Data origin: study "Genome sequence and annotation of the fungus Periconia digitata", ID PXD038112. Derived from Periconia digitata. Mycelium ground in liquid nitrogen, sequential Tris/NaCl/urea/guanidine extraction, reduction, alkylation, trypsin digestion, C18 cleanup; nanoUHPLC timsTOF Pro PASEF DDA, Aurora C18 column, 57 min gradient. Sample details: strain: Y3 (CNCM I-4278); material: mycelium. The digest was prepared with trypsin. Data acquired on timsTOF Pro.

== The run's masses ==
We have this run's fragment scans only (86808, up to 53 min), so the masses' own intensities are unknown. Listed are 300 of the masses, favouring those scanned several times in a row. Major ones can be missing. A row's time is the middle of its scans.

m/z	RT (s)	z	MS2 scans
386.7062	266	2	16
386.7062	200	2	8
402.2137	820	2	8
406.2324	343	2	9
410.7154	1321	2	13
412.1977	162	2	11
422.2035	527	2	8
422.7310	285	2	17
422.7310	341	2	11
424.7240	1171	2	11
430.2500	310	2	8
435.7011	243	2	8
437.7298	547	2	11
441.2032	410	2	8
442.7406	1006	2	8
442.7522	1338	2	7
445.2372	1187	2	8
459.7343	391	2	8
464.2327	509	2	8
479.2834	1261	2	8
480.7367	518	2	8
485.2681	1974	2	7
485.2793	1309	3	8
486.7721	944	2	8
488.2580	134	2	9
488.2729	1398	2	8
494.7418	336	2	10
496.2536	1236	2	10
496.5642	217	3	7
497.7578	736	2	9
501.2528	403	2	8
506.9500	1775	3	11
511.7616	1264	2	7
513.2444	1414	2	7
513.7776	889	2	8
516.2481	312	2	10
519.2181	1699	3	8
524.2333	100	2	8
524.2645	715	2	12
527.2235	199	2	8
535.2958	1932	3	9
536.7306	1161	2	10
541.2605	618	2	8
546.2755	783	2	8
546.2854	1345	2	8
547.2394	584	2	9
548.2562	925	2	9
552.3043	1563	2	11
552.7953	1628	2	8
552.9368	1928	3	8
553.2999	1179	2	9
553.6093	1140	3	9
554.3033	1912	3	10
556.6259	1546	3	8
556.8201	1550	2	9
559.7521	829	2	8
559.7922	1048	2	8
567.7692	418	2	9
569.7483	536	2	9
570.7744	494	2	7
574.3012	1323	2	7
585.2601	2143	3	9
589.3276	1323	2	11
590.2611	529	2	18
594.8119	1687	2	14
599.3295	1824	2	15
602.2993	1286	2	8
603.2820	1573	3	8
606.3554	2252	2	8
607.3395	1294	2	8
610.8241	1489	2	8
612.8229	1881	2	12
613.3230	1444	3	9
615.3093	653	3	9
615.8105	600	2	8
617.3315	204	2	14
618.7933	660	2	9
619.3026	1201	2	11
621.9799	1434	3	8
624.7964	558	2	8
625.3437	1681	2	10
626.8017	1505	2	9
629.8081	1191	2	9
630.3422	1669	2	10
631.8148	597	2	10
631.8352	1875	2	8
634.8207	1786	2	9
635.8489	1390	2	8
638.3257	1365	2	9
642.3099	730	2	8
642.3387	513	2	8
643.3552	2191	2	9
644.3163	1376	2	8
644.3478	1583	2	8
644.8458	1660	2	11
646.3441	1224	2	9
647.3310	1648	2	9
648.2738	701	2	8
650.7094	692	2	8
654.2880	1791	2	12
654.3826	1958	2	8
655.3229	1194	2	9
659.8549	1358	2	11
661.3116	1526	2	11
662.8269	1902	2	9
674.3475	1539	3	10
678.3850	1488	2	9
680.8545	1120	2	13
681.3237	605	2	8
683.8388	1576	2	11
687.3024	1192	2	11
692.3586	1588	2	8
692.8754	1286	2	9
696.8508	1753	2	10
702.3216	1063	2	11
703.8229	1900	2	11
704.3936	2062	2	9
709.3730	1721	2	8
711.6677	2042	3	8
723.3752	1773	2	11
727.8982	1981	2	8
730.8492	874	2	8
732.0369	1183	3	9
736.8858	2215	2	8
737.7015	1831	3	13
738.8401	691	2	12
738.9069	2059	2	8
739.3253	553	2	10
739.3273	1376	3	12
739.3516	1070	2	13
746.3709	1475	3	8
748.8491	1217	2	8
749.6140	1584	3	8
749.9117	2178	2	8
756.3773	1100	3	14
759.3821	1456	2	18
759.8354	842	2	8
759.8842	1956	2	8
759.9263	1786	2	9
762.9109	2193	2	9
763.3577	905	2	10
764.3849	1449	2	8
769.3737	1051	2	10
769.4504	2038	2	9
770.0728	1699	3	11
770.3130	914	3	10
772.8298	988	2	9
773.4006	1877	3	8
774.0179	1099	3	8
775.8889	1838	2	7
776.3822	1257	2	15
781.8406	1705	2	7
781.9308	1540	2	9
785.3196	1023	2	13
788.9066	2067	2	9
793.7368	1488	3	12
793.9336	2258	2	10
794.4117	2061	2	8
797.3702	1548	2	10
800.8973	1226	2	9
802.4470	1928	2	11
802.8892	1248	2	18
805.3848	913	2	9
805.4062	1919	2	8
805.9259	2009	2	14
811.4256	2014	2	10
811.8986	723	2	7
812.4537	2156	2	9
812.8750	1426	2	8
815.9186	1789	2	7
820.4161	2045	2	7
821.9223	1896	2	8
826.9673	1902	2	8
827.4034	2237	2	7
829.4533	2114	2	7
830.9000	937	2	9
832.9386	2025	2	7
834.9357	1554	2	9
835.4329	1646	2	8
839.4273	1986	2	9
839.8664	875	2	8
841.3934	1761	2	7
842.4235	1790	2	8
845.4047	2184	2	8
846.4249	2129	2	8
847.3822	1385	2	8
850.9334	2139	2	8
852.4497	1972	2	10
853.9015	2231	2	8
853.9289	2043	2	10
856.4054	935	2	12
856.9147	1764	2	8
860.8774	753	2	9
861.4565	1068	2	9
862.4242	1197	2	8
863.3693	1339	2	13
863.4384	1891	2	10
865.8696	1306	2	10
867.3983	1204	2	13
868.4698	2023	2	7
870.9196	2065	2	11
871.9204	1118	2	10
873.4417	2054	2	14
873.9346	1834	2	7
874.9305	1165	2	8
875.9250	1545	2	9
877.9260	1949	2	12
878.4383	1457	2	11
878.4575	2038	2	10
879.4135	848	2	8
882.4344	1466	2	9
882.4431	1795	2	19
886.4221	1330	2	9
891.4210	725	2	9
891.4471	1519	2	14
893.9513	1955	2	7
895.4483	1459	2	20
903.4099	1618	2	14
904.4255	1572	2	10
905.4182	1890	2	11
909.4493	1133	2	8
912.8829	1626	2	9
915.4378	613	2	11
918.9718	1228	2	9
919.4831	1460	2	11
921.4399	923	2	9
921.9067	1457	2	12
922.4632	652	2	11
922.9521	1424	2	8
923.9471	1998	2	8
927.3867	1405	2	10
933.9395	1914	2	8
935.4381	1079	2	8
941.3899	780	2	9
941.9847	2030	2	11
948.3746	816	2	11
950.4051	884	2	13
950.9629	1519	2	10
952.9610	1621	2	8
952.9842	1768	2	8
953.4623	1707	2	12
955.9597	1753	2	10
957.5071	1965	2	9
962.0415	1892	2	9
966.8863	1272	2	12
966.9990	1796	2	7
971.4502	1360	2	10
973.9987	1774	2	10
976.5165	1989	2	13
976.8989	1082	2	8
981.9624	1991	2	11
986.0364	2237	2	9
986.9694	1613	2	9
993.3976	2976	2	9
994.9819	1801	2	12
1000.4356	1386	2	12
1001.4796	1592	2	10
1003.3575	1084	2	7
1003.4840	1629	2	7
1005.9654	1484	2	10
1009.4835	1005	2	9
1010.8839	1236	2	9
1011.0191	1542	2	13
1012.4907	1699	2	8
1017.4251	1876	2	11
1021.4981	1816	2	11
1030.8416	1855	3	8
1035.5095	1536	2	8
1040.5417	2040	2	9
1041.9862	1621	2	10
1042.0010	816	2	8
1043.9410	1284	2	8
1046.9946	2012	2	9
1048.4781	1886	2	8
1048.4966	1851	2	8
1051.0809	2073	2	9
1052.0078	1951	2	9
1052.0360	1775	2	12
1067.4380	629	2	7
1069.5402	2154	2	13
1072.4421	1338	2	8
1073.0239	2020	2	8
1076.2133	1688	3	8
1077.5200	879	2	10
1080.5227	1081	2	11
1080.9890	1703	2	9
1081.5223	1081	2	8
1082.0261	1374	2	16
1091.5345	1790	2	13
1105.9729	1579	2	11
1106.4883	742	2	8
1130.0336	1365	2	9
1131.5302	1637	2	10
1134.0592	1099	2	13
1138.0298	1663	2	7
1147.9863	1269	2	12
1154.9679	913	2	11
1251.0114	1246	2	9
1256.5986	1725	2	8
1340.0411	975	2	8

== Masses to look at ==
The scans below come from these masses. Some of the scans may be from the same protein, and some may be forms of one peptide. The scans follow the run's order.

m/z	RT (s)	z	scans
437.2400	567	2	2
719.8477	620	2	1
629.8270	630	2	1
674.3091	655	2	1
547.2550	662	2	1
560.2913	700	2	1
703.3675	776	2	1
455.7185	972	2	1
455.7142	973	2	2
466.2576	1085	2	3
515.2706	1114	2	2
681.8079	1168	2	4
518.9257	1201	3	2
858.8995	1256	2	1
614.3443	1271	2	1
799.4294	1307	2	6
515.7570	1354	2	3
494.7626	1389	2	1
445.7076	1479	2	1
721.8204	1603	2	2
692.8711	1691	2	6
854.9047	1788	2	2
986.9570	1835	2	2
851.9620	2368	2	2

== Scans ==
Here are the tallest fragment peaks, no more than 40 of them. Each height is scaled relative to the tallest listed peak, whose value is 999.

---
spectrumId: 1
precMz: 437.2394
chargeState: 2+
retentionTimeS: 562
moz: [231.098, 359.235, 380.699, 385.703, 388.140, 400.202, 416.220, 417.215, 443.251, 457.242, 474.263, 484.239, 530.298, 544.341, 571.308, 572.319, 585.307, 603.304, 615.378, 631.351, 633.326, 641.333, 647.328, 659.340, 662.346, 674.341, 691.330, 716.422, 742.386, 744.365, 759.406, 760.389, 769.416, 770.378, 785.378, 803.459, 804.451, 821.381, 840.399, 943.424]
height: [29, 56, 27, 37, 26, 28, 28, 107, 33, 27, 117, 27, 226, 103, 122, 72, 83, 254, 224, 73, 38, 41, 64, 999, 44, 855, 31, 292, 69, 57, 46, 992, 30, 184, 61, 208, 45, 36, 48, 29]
Peak identities: 380.699 y6^2+; 417.215 y3; 530.298 y4; 571.308 b5; 641.333 y5-H2O; 659.340 y5; 742.386 y6-H2O; 760.389 y6
Best match: LTELNQR
ID confidence: good

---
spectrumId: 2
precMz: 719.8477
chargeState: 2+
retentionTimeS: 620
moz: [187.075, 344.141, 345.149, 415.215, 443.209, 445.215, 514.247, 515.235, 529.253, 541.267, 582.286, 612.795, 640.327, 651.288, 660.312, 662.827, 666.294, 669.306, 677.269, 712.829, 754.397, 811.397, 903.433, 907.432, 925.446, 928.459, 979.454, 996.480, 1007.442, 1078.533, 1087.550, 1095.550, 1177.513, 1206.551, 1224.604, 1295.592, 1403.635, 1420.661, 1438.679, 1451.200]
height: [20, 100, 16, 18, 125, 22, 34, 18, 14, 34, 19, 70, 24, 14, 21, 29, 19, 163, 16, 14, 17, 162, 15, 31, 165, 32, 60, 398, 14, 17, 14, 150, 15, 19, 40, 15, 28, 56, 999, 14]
Peak identities: 344.141 b3; 415.215 a4; 443.209 b4; 514.247 b5; 541.267 y4; 612.795 y11^2+; 640.327 y5; 811.397 y7; 907.432 y8-H2O; 925.446 y8; 979.454 y9-NH3; 996.480 y9; 1078.533 y10-NH3; 1095.550 y10; 1224.604 y11; 1438.679 p
Best match: DVEVANGNVEQHK
ID confidence: firm

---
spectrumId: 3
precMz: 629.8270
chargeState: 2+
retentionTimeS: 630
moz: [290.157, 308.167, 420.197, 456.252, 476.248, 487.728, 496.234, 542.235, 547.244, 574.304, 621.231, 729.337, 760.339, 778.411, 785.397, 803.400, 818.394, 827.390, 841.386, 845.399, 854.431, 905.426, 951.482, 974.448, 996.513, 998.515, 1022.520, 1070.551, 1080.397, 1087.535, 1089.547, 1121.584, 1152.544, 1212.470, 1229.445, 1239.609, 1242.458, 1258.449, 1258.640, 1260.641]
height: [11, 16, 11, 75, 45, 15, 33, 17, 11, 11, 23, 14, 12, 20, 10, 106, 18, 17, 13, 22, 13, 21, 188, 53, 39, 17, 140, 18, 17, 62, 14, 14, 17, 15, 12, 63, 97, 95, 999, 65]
Peak identities: 290.157 b3-H2O; 308.167 b3; 456.252 y4; 476.248 y9^2+; 496.234 PPVSD internal; 785.397 b8-H2O; 803.400 b8; 854.431 y8; 951.482 y9; 1022.520 y10; 1121.584 y11; 1258.640 p
Best match: HVAPPVSDPPSR
ID confidence: good

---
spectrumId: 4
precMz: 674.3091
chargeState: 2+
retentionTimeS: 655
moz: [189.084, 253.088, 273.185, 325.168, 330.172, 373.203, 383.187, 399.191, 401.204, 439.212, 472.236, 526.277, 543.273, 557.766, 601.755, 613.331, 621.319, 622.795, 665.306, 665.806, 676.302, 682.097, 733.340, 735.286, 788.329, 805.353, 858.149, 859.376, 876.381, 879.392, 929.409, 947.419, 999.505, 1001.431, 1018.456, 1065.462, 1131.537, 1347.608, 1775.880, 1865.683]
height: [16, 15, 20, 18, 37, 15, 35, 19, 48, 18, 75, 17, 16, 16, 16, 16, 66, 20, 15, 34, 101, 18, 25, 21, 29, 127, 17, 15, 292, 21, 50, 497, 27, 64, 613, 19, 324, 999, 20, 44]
Peak identities: 189.084 a2; 330.172 b3; 383.187 b4-H2O; 399.191 y3; 401.204 b4; 472.236 b5; 543.273 b6; 557.766 y10-NH3^2+; 665.306 p-H2O^2+; 665.806 p-NH3^2+; 676.302 y5; 788.329 y6-NH3; 805.353 y6; 876.381 y7; 929.409 y8-H2O; 947.419 y8; 1001.431 y9-NH3; 1018.456 y9; 1131.537 y10; 1347.608 p
Best match: SEIAAAENYDHK
ID confidence: firm

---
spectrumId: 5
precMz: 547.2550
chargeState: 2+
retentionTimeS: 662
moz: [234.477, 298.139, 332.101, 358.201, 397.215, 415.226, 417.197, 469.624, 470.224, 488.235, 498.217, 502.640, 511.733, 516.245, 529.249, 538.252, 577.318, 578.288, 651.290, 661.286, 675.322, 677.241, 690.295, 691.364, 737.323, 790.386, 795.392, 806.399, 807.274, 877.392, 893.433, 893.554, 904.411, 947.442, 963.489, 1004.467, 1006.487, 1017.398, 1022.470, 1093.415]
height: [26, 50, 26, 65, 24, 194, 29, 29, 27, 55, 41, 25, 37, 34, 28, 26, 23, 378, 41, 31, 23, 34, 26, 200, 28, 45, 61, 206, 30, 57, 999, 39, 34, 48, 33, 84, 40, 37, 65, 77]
Peak identities: 358.201 y3; 397.215 y4-H2O; 415.226 y4; 498.217 b5-H2O; 511.733 y9^2+; 538.252 p-H2O^2+; 578.288 y5; 661.286 b6-H2O; 691.364 y6; 806.399 y7; 893.433 y8; 1004.467 y9-H2O; 1022.470 y9
Best match: AESDLYGPNK
ID confidence: firm

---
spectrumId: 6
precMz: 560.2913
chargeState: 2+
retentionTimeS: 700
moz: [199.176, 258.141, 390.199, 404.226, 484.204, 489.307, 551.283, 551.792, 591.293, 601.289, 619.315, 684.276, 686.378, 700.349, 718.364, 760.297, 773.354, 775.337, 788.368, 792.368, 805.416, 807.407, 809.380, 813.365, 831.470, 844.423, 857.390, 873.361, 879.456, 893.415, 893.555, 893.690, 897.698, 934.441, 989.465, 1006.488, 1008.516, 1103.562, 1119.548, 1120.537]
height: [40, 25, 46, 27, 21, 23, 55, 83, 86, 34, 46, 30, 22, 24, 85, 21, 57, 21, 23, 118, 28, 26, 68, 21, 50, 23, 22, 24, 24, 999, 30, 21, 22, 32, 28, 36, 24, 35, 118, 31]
Peak identities: 258.141 y2-H2O; 551.283 p-H2O^2+; 551.792 p-NH3^2+; 591.293 y5; 775.337 y7-NH3; 792.368 y7; 893.415 y8; 989.465 y9-NH3; 1006.488 y9
Best match: LITSNSVEEK
ID confidence: good

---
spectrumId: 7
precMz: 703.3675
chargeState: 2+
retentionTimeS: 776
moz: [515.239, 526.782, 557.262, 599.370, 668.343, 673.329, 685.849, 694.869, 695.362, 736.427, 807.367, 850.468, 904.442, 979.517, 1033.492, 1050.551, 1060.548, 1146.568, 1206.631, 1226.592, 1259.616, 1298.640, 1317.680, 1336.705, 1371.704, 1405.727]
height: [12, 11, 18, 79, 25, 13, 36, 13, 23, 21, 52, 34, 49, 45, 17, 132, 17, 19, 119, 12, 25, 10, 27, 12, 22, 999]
Peak identities: 599.370 y5; 694.869 p-NH3^2+; 736.427 y6; 807.367 b8; 850.468 y7; 979.517 y8; 1050.551 y9; 1146.568 b11; 1206.631 y11; 1259.616 b12; 1317.680 y12-NH3; 1405.727 p
Best match: AQGVAENHPELIK
ID confidence: firm

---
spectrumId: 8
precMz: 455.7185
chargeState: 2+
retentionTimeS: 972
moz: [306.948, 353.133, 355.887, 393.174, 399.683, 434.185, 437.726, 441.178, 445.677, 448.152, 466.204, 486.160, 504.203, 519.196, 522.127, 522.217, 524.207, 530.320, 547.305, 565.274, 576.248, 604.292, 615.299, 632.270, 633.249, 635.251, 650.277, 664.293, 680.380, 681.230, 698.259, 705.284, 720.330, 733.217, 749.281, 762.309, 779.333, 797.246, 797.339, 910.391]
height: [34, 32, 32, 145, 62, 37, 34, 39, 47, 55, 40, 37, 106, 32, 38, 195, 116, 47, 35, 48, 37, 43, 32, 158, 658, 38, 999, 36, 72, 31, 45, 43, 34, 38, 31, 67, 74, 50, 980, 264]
Peak identities: 393.174 y3; 504.203 y4-H2O; 522.217 y4; 632.270 b5-NH3; 633.249 y5-NH3; 650.277 y5; 779.333 y6-H2O; 797.339 y6
Best match: LFQEMDK
ID confidence: firm

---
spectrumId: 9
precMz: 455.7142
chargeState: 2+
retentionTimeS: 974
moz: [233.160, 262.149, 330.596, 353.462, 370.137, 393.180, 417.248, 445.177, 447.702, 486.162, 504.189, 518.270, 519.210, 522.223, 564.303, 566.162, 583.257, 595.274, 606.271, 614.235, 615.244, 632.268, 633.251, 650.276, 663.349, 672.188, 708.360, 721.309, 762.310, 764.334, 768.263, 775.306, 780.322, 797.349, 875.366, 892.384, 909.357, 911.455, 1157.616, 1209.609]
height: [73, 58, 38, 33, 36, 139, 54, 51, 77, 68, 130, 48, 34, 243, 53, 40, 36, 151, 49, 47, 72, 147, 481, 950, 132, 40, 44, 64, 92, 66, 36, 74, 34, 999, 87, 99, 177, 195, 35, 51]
The same precursor as scan 8 and at about the same time. Shared peaks include scan 8's y3, y4, y5 and y6.
Peak identities: 393.180 y3; 518.270 b4; 522.223 y4; 632.268 b5-NH3; 633.251 y5-NH3; 650.276 y5; 764.334 b6; 780.322 y6-NH3; 797.349 y6
Best match: LFQEMDK
ID confidence: firm

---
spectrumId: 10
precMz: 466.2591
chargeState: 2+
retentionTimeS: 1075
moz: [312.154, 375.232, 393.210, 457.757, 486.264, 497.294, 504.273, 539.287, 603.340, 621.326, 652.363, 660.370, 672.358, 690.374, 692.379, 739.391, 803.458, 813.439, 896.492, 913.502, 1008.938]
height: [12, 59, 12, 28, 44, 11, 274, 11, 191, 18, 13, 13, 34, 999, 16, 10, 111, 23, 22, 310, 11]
Peak identities: 312.154 b3-NH3; 457.757 p-NH3^2+; 603.340 y6; 672.358 y7-H2O; 690.374 y7; 803.458 y8
Best match: QLSASVKAQ
ID confidence: fair

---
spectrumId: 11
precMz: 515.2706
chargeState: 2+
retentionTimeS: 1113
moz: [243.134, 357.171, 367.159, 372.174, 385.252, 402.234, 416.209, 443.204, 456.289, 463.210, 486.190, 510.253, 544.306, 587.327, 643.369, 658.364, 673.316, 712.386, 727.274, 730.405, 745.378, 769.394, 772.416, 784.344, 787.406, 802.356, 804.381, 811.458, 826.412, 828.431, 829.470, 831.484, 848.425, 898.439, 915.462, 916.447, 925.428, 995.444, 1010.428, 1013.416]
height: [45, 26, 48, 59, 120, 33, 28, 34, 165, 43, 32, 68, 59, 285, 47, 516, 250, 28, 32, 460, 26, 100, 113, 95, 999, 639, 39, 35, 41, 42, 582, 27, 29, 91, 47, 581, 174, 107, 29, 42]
Peak identities: 243.134 b2; 372.174 b3; 385.252 y3; 456.289 y4; 587.327 y5; 658.364 y6; 769.394 y7-H2O; 787.406 y7; 898.439 y8-H2O; 916.447 y8
Best match: IEEAMAPIR
ID confidence: firm

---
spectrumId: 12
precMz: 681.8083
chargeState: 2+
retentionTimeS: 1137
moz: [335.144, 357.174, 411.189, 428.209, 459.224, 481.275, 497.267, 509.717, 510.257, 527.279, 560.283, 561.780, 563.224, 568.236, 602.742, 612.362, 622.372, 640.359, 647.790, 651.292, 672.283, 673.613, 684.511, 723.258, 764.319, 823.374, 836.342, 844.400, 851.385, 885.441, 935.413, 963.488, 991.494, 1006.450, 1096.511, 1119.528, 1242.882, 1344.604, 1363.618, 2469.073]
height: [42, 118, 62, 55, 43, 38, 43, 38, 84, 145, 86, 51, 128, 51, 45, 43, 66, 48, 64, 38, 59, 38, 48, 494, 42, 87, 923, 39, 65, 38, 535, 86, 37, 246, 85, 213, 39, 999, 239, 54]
Peak identities: 335.144 y2; 357.174 b3; 411.189 b4-NH3; 428.209 b4; 510.257 b5-NH3; 527.279 b5; 563.224 y4; 612.362 a6; 640.359 b6; 723.258 y5; 836.342 y6; 935.413 y7; 1006.450 y8; 1119.528 y9
Best match: QDIAVLC[+57.0215]NNC[+57.0215]R
ID confidence: firm

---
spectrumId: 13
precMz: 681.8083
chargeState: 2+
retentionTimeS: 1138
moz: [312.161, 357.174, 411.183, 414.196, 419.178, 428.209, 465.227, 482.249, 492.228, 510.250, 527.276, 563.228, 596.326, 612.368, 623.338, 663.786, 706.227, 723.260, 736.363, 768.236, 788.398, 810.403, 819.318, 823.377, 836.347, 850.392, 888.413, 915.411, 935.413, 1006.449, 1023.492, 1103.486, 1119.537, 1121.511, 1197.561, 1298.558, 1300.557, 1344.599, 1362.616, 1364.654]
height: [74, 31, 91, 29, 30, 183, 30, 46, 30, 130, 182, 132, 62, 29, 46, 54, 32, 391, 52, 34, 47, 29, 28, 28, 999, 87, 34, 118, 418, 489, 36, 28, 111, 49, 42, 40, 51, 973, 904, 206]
Same precursor as scan 12 and at about the same time. Shared peaks include that scan's b4, b5, y4, y5, y6, y7, y8 and y9.
Peak identities: 357.174 b3; 411.183 b4-NH3; 428.209 b4; 510.250 b5-NH3; 527.276 b5; 563.228 y4; 623.338 b6-NH3; 706.227 y5-NH3; 723.260 y5; 819.318 y6-NH3; 836.347 y6; 935.413 y7; 1006.449 y8; 1119.537 y9; 1362.616 p
Best match: QDIAVLC[+57.0215]NNC[+57.0215]R
ID confidence: firm

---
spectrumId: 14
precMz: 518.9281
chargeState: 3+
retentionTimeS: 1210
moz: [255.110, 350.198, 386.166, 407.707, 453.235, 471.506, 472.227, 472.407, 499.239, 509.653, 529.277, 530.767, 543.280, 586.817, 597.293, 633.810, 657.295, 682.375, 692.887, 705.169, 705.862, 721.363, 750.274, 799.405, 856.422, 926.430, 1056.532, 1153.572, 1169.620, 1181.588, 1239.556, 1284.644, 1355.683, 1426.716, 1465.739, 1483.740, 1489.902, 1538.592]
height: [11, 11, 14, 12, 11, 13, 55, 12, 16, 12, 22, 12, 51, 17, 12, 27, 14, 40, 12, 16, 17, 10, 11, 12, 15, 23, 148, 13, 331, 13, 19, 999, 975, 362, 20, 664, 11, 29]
Peak identities: 350.198 y6^2+; 386.166 b5; 407.707 y7^2+; 472.227 y8^2+; 499.239 b6; 543.280 y5; 633.810 y11-H2O^2+; 926.430 y8-NH3; 1056.532 y9; 1169.620 y10; 1284.644 y11; 1355.683 y12; 1426.716 y13; 1465.739 y14-H2O; 1483.740 y14
Best match: AGAADLLEDRPAAER
ID confidence: firm

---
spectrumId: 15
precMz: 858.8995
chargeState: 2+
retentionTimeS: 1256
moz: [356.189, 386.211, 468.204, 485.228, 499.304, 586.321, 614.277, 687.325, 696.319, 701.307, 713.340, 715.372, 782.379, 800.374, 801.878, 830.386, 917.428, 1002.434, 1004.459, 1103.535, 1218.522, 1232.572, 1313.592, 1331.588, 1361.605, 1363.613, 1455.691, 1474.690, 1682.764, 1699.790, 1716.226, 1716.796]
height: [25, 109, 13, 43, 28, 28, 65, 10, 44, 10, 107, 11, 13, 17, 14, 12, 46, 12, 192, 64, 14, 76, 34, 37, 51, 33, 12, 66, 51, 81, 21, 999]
Peak identities: 356.189 b3; 386.211 y3; 468.204 b4-NH3; 485.228 b4; 499.304 y4; 586.321 y5; 614.277 b5; 696.319 b6-NH3; 713.340 b6; 715.372 y6; 782.379 b7-H2O; 800.374 b7; 801.878 y14^2+; 830.386 y7; 917.428 y8; 1002.434 b9; 1004.459 y9; 1103.535 y10; 1218.522 b11; 1232.572 y11; 1313.592 b12-H2O; 1331.588 b12; 1361.605 y12; 1474.690 y13; 1716.796 p
Best match: NQLEEVSSDESLPNR
ID confidence: firm

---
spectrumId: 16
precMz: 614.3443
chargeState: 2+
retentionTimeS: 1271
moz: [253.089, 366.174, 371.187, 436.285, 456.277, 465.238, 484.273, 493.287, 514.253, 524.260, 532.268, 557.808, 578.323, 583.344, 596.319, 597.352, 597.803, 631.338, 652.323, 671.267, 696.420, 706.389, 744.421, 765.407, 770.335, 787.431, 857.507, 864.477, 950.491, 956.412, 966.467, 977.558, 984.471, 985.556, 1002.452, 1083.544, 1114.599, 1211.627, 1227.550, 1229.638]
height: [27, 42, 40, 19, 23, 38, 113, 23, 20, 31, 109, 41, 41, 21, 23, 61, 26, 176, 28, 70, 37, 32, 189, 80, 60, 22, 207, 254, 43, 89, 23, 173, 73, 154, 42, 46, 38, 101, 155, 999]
Peak identities: 371.187 b3; 456.277 a4; 484.273 b4; 493.287 y8^2+; 514.253 y4-H2O; 532.268 y4; 557.808 y9^2+; 597.352 b5; 631.338 y5; 696.420 b6; 744.421 y6; 857.507 y7; 985.556 y8; 1114.599 y9
Best match: LEQLLVEQQK
ID confidence: firm
Further peaks fit a co-eluting peptide: DHIVLQYDVK/2 at m/z 615.32, with 253.089 b2; 366.174 b3; 578.323 b5; 652.323 y5; 765.407 y6; 864.477 y7; 977.558 y8; 984.471 b8; 1083.544 b9

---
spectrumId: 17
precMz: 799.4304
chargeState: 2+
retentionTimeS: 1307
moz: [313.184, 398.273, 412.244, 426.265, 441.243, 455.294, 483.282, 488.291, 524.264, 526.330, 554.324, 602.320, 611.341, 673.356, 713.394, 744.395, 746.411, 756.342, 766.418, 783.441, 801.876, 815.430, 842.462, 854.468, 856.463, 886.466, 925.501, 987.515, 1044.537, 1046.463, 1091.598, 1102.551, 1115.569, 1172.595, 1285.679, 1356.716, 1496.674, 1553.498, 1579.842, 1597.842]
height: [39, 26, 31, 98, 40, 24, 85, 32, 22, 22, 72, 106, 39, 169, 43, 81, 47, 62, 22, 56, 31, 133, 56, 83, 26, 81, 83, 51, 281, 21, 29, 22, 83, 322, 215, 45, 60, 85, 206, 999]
Peak identities: 313.184 b4; 398.273 a5; 426.265 b5; 455.294 a6; 483.282 b6; 526.330 a7; 554.324 b7; 602.320 y7; 611.341 b8; 673.356 y8; 744.395 y9; 815.430 y10; 854.468 b11; 886.466 y11; 925.501 b12; 987.515 y12; 1044.537 y13; 1115.569 y14; 1172.595 y15; 1285.679 y16; 1356.716 y17; 1597.842 p
Best match: GIAAIGAGTAAAAGGGVNAK
ID confidence: firm

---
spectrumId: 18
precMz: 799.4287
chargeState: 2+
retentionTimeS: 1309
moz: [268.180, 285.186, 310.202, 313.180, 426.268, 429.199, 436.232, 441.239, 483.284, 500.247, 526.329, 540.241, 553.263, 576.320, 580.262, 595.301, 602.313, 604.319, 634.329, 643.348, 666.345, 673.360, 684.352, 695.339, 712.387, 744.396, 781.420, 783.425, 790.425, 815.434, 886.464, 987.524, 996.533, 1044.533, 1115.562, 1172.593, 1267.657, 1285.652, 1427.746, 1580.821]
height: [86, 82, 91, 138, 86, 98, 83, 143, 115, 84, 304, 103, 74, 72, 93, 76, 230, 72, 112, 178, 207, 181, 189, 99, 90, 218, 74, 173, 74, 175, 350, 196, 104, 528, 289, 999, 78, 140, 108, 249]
The same precursor as scan 17 and at about the same time. Shared peaks include scan 17's y9, y10, y11, y12, y13, y14, y15 and y16.
Peak identities: 313.180 b4; 426.268 b5; 483.284 b6; 602.313 y7; 634.329 y16-H2O^2+; 643.348 y16^2+; 673.360 y8; 712.387 b9; 744.396 y9; 783.425 b10; 790.425 p-H2O^2+; 815.434 y10; 886.464 y11; 987.524 y12; 996.533 b13; 1044.533 y13; 1115.562 y14; 1172.593 y15; 1267.657 y16-H2O; 1285.652 y16; 1427.746 y18
Best match: GIAAIGAGTAAAAGGGVNAK
ID confidence: firm

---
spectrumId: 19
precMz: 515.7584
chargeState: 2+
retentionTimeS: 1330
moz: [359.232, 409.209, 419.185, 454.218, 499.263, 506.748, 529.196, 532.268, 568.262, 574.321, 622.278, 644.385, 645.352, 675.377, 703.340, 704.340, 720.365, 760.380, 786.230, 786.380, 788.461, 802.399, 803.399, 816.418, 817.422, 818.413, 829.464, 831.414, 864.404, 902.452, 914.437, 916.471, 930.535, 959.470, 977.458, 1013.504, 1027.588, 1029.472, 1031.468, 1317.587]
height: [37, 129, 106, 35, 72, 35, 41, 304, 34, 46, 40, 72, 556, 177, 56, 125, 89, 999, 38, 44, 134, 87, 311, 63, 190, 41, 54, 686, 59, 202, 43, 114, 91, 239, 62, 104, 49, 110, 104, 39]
Compared with scan 14, this peptide measures about 524.26 Da lighter. Moved by the same mass: scan 14's y9 to 532.268 (y4 here), y10 to 645.352 (y5 here), y11 to 760.380 (y6 here), y12 to 831.414 (y7 here), y13 to 902.452 (y8 here).
Peak identities: 419.185 y3; 506.748 p-H2O^2+; 532.268 y4; 645.352 y5; 760.380 y6; 831.414 y7; 902.452 y8; 959.470 y9
Best match: AGAADLLEDR
ID confidence: firm

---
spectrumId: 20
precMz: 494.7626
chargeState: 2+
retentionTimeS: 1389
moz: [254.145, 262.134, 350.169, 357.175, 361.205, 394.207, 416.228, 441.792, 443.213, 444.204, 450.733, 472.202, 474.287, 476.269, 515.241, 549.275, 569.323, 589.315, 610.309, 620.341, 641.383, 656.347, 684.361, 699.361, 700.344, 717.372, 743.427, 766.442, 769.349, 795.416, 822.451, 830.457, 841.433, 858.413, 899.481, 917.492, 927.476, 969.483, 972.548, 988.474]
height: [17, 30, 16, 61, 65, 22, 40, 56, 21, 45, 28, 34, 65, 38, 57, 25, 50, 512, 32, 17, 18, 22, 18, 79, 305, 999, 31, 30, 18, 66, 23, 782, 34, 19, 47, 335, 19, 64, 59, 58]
Peak identities: 254.145 b3-H2O; 262.134 y2; 357.175 LQD internal; 361.205 y3; 443.213 DIVD internal; 444.204 SLQD internal; 450.733 y8-NH3^2+; 474.287 y4; 515.241 b5; 589.315 y5; 610.309 b6-H2O; 699.361 y6-H2O; 700.344 y6-NH3; 717.372 y6; 830.457 y7; 899.481 y8-H2O; 917.492 y8
Best match: ASLQDIVDK
ID confidence: firm

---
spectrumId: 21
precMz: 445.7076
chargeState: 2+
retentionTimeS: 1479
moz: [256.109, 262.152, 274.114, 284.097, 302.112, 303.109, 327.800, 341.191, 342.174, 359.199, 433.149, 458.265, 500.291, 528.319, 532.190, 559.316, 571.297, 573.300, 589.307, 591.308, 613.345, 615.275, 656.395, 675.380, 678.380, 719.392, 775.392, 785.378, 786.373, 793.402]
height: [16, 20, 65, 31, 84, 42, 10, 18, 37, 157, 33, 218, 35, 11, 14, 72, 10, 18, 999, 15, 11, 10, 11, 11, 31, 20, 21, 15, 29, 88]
Peak identities: 262.152 y2; 274.114 a2; 284.097 b2-H2O; 302.112 b2; 341.191 y3-H2O; 342.174 y3-NH3; 359.199 y3; 433.149 b3; 458.265 y4; 571.297 y5-H2O; 589.307 y5; 775.392 y6
Best match: DWMVPSR
ID confidence: firm

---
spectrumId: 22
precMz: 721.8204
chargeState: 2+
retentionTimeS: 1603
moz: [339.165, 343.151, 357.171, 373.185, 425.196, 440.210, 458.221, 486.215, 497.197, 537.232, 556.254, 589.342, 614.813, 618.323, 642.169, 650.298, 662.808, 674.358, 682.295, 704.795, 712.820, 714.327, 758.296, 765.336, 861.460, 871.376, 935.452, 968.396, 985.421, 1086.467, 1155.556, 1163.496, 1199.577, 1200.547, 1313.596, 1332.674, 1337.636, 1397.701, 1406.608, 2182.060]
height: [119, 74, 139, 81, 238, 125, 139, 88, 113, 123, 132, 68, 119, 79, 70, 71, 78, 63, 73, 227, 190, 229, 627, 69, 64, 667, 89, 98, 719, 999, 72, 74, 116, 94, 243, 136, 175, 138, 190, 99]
Peak identities: 339.165 b3-H2O; 357.171 b3; 425.196 y3; 440.210 b4-H2O; 458.221 b4; 712.820 p-H2O^2+; 758.296 y6; 871.376 y7; 968.396 y8-NH3; 985.421 y8; 1086.467 y9; 1163.496 b10-H2O; 1313.596 y11
Best match: ENLTNLDSMYDK
ID confidence: firm

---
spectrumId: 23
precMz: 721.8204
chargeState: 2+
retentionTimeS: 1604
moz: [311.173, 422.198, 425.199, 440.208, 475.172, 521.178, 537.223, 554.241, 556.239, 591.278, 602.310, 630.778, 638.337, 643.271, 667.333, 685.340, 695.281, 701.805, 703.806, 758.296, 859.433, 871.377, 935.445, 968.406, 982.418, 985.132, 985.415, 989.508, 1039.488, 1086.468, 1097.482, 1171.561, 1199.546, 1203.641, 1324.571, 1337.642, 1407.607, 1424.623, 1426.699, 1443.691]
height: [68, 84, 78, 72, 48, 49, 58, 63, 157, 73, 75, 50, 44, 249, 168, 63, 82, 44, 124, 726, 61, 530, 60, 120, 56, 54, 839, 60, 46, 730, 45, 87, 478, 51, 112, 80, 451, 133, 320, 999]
The same precursor as scan 22 and at about the same time. The peaks in common include scan 22's y3, y6, y7, y8 and y9.
Peak identities: 425.199 y3; 440.208 b4-H2O; 556.239 y4; 591.278 y10-H2O^2+; 643.271 y5; 667.333 b6-H2O; 685.340 b6; 758.296 y6; 871.377 y7; 985.415 y8; 1086.468 y9; 1199.546 y10
Best match: ENLTNLDSMYDK
ID confidence: firm

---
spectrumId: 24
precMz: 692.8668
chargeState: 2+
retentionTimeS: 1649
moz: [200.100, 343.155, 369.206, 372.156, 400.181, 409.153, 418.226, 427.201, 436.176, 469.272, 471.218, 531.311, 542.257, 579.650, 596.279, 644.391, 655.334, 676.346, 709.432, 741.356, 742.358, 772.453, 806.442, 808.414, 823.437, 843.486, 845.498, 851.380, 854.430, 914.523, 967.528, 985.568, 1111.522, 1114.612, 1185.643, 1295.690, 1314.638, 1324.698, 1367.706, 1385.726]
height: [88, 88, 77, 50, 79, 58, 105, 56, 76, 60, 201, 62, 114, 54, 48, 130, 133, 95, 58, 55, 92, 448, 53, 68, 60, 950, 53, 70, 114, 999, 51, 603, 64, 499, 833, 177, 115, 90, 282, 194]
Peak identities: 200.100 b2; 400.181 b4; 418.226 y4; 471.218 b5; 531.311 y5; 542.257 b6; 596.279 b7-NH3; 644.391 y6; 741.356 b8; 772.453 y7; 843.486 y8; 854.430 b9; 914.523 y9; 967.528 b10; 985.568 y10; 1114.612 y11; 1185.643 y12; 1295.690 y13-H2O
Best match: AQAEAAAQLLEAAK
ID confidence: firm

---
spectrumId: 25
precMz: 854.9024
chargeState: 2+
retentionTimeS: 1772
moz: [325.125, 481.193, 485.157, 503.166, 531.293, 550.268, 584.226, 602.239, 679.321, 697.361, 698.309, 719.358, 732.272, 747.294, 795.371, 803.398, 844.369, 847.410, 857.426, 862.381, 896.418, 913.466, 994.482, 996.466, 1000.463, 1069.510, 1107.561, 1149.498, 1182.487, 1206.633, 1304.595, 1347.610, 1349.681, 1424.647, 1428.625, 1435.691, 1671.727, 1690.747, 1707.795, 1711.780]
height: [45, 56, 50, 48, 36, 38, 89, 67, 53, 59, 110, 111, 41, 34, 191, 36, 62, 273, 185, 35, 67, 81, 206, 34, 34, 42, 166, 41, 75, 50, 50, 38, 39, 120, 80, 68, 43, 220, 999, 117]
Peak identities: 485.157 b5-H2O; 503.166 b5; 584.226 b6-H2O; 602.239 b6; 698.309 b7-NH3; 844.369 b8-H2O; 847.410 y8; 862.381 b8; 994.482 y9; 1107.561 y10; 1206.633 y11
Best match: NEDGSVLFGDANTIEK
ID confidence: good

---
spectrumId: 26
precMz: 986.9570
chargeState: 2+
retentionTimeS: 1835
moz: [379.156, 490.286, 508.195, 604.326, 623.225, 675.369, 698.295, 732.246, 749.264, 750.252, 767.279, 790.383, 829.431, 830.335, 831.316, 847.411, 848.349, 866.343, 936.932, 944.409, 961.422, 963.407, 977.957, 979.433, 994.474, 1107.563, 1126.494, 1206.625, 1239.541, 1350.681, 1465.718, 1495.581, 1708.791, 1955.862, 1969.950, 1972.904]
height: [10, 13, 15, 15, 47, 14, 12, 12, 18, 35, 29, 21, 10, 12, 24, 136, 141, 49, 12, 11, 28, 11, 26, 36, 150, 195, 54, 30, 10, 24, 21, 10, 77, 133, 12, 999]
Relative to scan 25, this peptide measures about 264.11 Da heavier. The peaks in common include scan 25's y8, y9, y10 and y11. Moved by the same mass: that scan's b5 to 767.279 (b7 here), b6 to 866.343 (b8 here), b8 to 1126.494 (b10 here).
Peak identities: 379.156 b3; 490.286 y4; 508.195 b4; 604.326 y5; 623.225 b5; 675.369 y6; 749.264 b7-H2O; 750.252 b7-NH3; 767.279 b7; 790.383 y7; 847.411 y8; 848.349 b8-H2O; 866.343 b8; 961.422 b9-H2O; 977.957 p-H2O^2+; 979.433 b9; 994.474 y9; 1107.563 y10; 1126.494 b10; 1206.625 y11; 1350.681 y13; 1465.718 y14; 1708.791 y16; 1972.904 p
Best match: TYNEDGSVLFGDANTIEK
ID confidence: firm

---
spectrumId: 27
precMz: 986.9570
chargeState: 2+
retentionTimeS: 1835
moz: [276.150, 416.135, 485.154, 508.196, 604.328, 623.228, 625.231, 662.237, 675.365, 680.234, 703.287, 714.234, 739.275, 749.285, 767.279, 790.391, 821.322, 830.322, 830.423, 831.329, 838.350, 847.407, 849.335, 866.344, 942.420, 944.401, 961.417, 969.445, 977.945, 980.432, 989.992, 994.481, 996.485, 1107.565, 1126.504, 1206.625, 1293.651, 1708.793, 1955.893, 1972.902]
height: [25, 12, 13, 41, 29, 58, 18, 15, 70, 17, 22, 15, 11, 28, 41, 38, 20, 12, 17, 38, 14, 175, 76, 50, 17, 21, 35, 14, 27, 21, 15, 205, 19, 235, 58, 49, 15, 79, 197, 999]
The same precursor as scan 26 and at about the same time. Shared peaks include scan 26's y5, y6, y7, y8, y9, y10, y11 and y16.
Peak identities: 276.150 y2; 508.196 b4; 604.328 y5; 623.228 b5; 662.237 b6-H2O; 675.365 y6; 767.279 b7; 790.391 y7; 838.350 a8; 847.407 y8; 849.335 b8-NH3; 866.344 b8; 961.417 b9-H2O; 977.945 p-H2O^2+; 994.481 y9; 1107.565 y10; 1126.504 b10; 1206.625 y11; 1293.651 y12; 1708.793 y16; 1972.902 p
Best match: TYNEDGSVLFGDANTIEK
ID confidence: firm

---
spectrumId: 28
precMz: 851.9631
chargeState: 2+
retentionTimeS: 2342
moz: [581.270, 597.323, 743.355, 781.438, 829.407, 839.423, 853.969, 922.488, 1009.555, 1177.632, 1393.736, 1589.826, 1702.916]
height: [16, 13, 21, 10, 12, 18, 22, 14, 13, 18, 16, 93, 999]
Peak identities: 597.323 b6; 781.438 b8; 922.488 y8; 1009.555 b10; 1177.632 y11; 1393.736 y13; 1589.826 y15; 1702.916 p
Best match: IPVSEAAIDLIAFTDK
ID confidence: good

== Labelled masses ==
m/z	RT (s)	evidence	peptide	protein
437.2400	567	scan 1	LTELNQR	Guanine nucleotide-binding protein subunit gamma (A0A9W4XMF5)
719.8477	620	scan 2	DVEVANGNVEQHK	Sodium/calcium exchanger membrane region domain-containing protein (A0A9W4UAT8)
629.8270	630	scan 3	HVAPPVSDPPSR	Ubiquitin-like domain-containing protein (A0A9W4XV35)
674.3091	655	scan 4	SEIAAAENYDHK	Uncharacterized protein (A0A9W4UUE8)
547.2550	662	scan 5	AESDLYGPNK	Uncharacterized protein (A0A9W4UCD8)
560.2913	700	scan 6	LITSNSVEEK	Uncharacterized protein (A0A9W4UCD8)
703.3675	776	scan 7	AQGVAENHPELIK	Uncharacterized protein (A0A9W4UCD8)
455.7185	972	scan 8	LFQEMDK	Uncharacterized protein (A0A9W4UCD8)
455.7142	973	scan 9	LFQEMDK	Uncharacterized protein (A0A9W4UCD8)
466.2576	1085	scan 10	QLSASVKAQ (uncertain)	Uncharacterized protein (A0A9W4UCD8), if the peptide is right
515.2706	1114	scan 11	IEEAMAPIR	Uncharacterized protein (A0A9W4UUE8)
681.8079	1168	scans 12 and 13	QDIAVLC[+57.0215]NNC[+57.0215]R	Uncharacterized protein (A0A9W4UCD8)
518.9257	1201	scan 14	AGAADLLEDRPAAER	Uncharacterized protein (A0A9W4XDI3)
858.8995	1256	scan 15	NQLEEVSSDESLPNR	Uncharacterized protein (A0A9W4UCD8)
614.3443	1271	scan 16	LEQLLVEQQK	Ubiquitin-like domain-containing protein (A0A9W4XV35)
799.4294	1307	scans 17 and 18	GIAAIGAGTAAAAGGGVNAK	Sodium/calcium exchanger membrane region domain-containing protein (A0A9W4UAT8)
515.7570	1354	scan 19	AGAADLLEDR	Uncharacterized protein (A0A9W4XDI3)
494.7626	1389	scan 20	ASLQDIVDK	Uncharacterized protein (A0A9W4UCD8)
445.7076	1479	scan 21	DWMVPSR	Guanine nucleotide-binding protein subunit gamma (A0A9W4XMF5)
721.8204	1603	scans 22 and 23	ENLTNLDSMYDK	Uncharacterized protein (A0A9W4UUE8)
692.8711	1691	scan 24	AQAEAAAQLLEAAK	Ubiquitin-like domain-containing protein (A0A9W4XV35)
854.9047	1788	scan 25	NEDGSVLFGDANTIEK	Uncharacterized protein (A0A9W4UCD8)
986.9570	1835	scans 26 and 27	TYNEDGSVLFGDANTIEK	Uncharacterized protein (A0A9W4UCD8)
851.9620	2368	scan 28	IPVSEAAIDLIAFTDK	Guanine nucleotide-binding protein subunit gamma (A0A9W4XMF5)

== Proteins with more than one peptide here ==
- Scans 1, 21 and 28: 3 peptides of Guanine nucleotide-binding protein subunit gamma (PDIGIT_LOCUS10069, A0A9W4XMF5). These scans cover residues 31-37, 47-62 and 66-72 of its 95 residues.
- Scans 2, 17 and 18: 2 peptides of Sodium/calcium exchanger membrane region domain-containing protein (PDIGIT_LOCUS5530, A0A9W4UAT8). These scans cover residues 218-230 and 517-536 of its 718 residues.
- Scans 3, 16 and 24: 3 peptides of Ubiquitin-like domain-containing protein (PDIGIT_LOCUS15010, A0A9W4XV35). These scans cover residues 209-220, 510-519 and 596-609 of its 797 residues.
- Scans 4, 11, 22 and 23: 3 peptides of Uncharacterized protein (PDIGIT_LOCUS14854, A0A9W4UUE8). These scans cover residues 146-157 and 222-242 of its 249 residues.
- Scans 5, 6, 7, 8, 9, 12, 13, 15, 20, 25, 26 and 27: 9 peptides of Uncharacterized protein (PDIGIT_LOCUS6468, A0A9W4UCD8). These scans cover residues 37-49, 1007-1016, 1086-1092, 1095-1104, 1247-1255, 1261-1275 and 1323-1351 of its 1391 residues. Scan 10 may belong here too.
- Scans 14 and 19: 2 peptides of Uncharacterized protein (PDIGIT_LOCUS780, A0A9W4XDI3). These scans cover residues 71-85 of its 307 residues.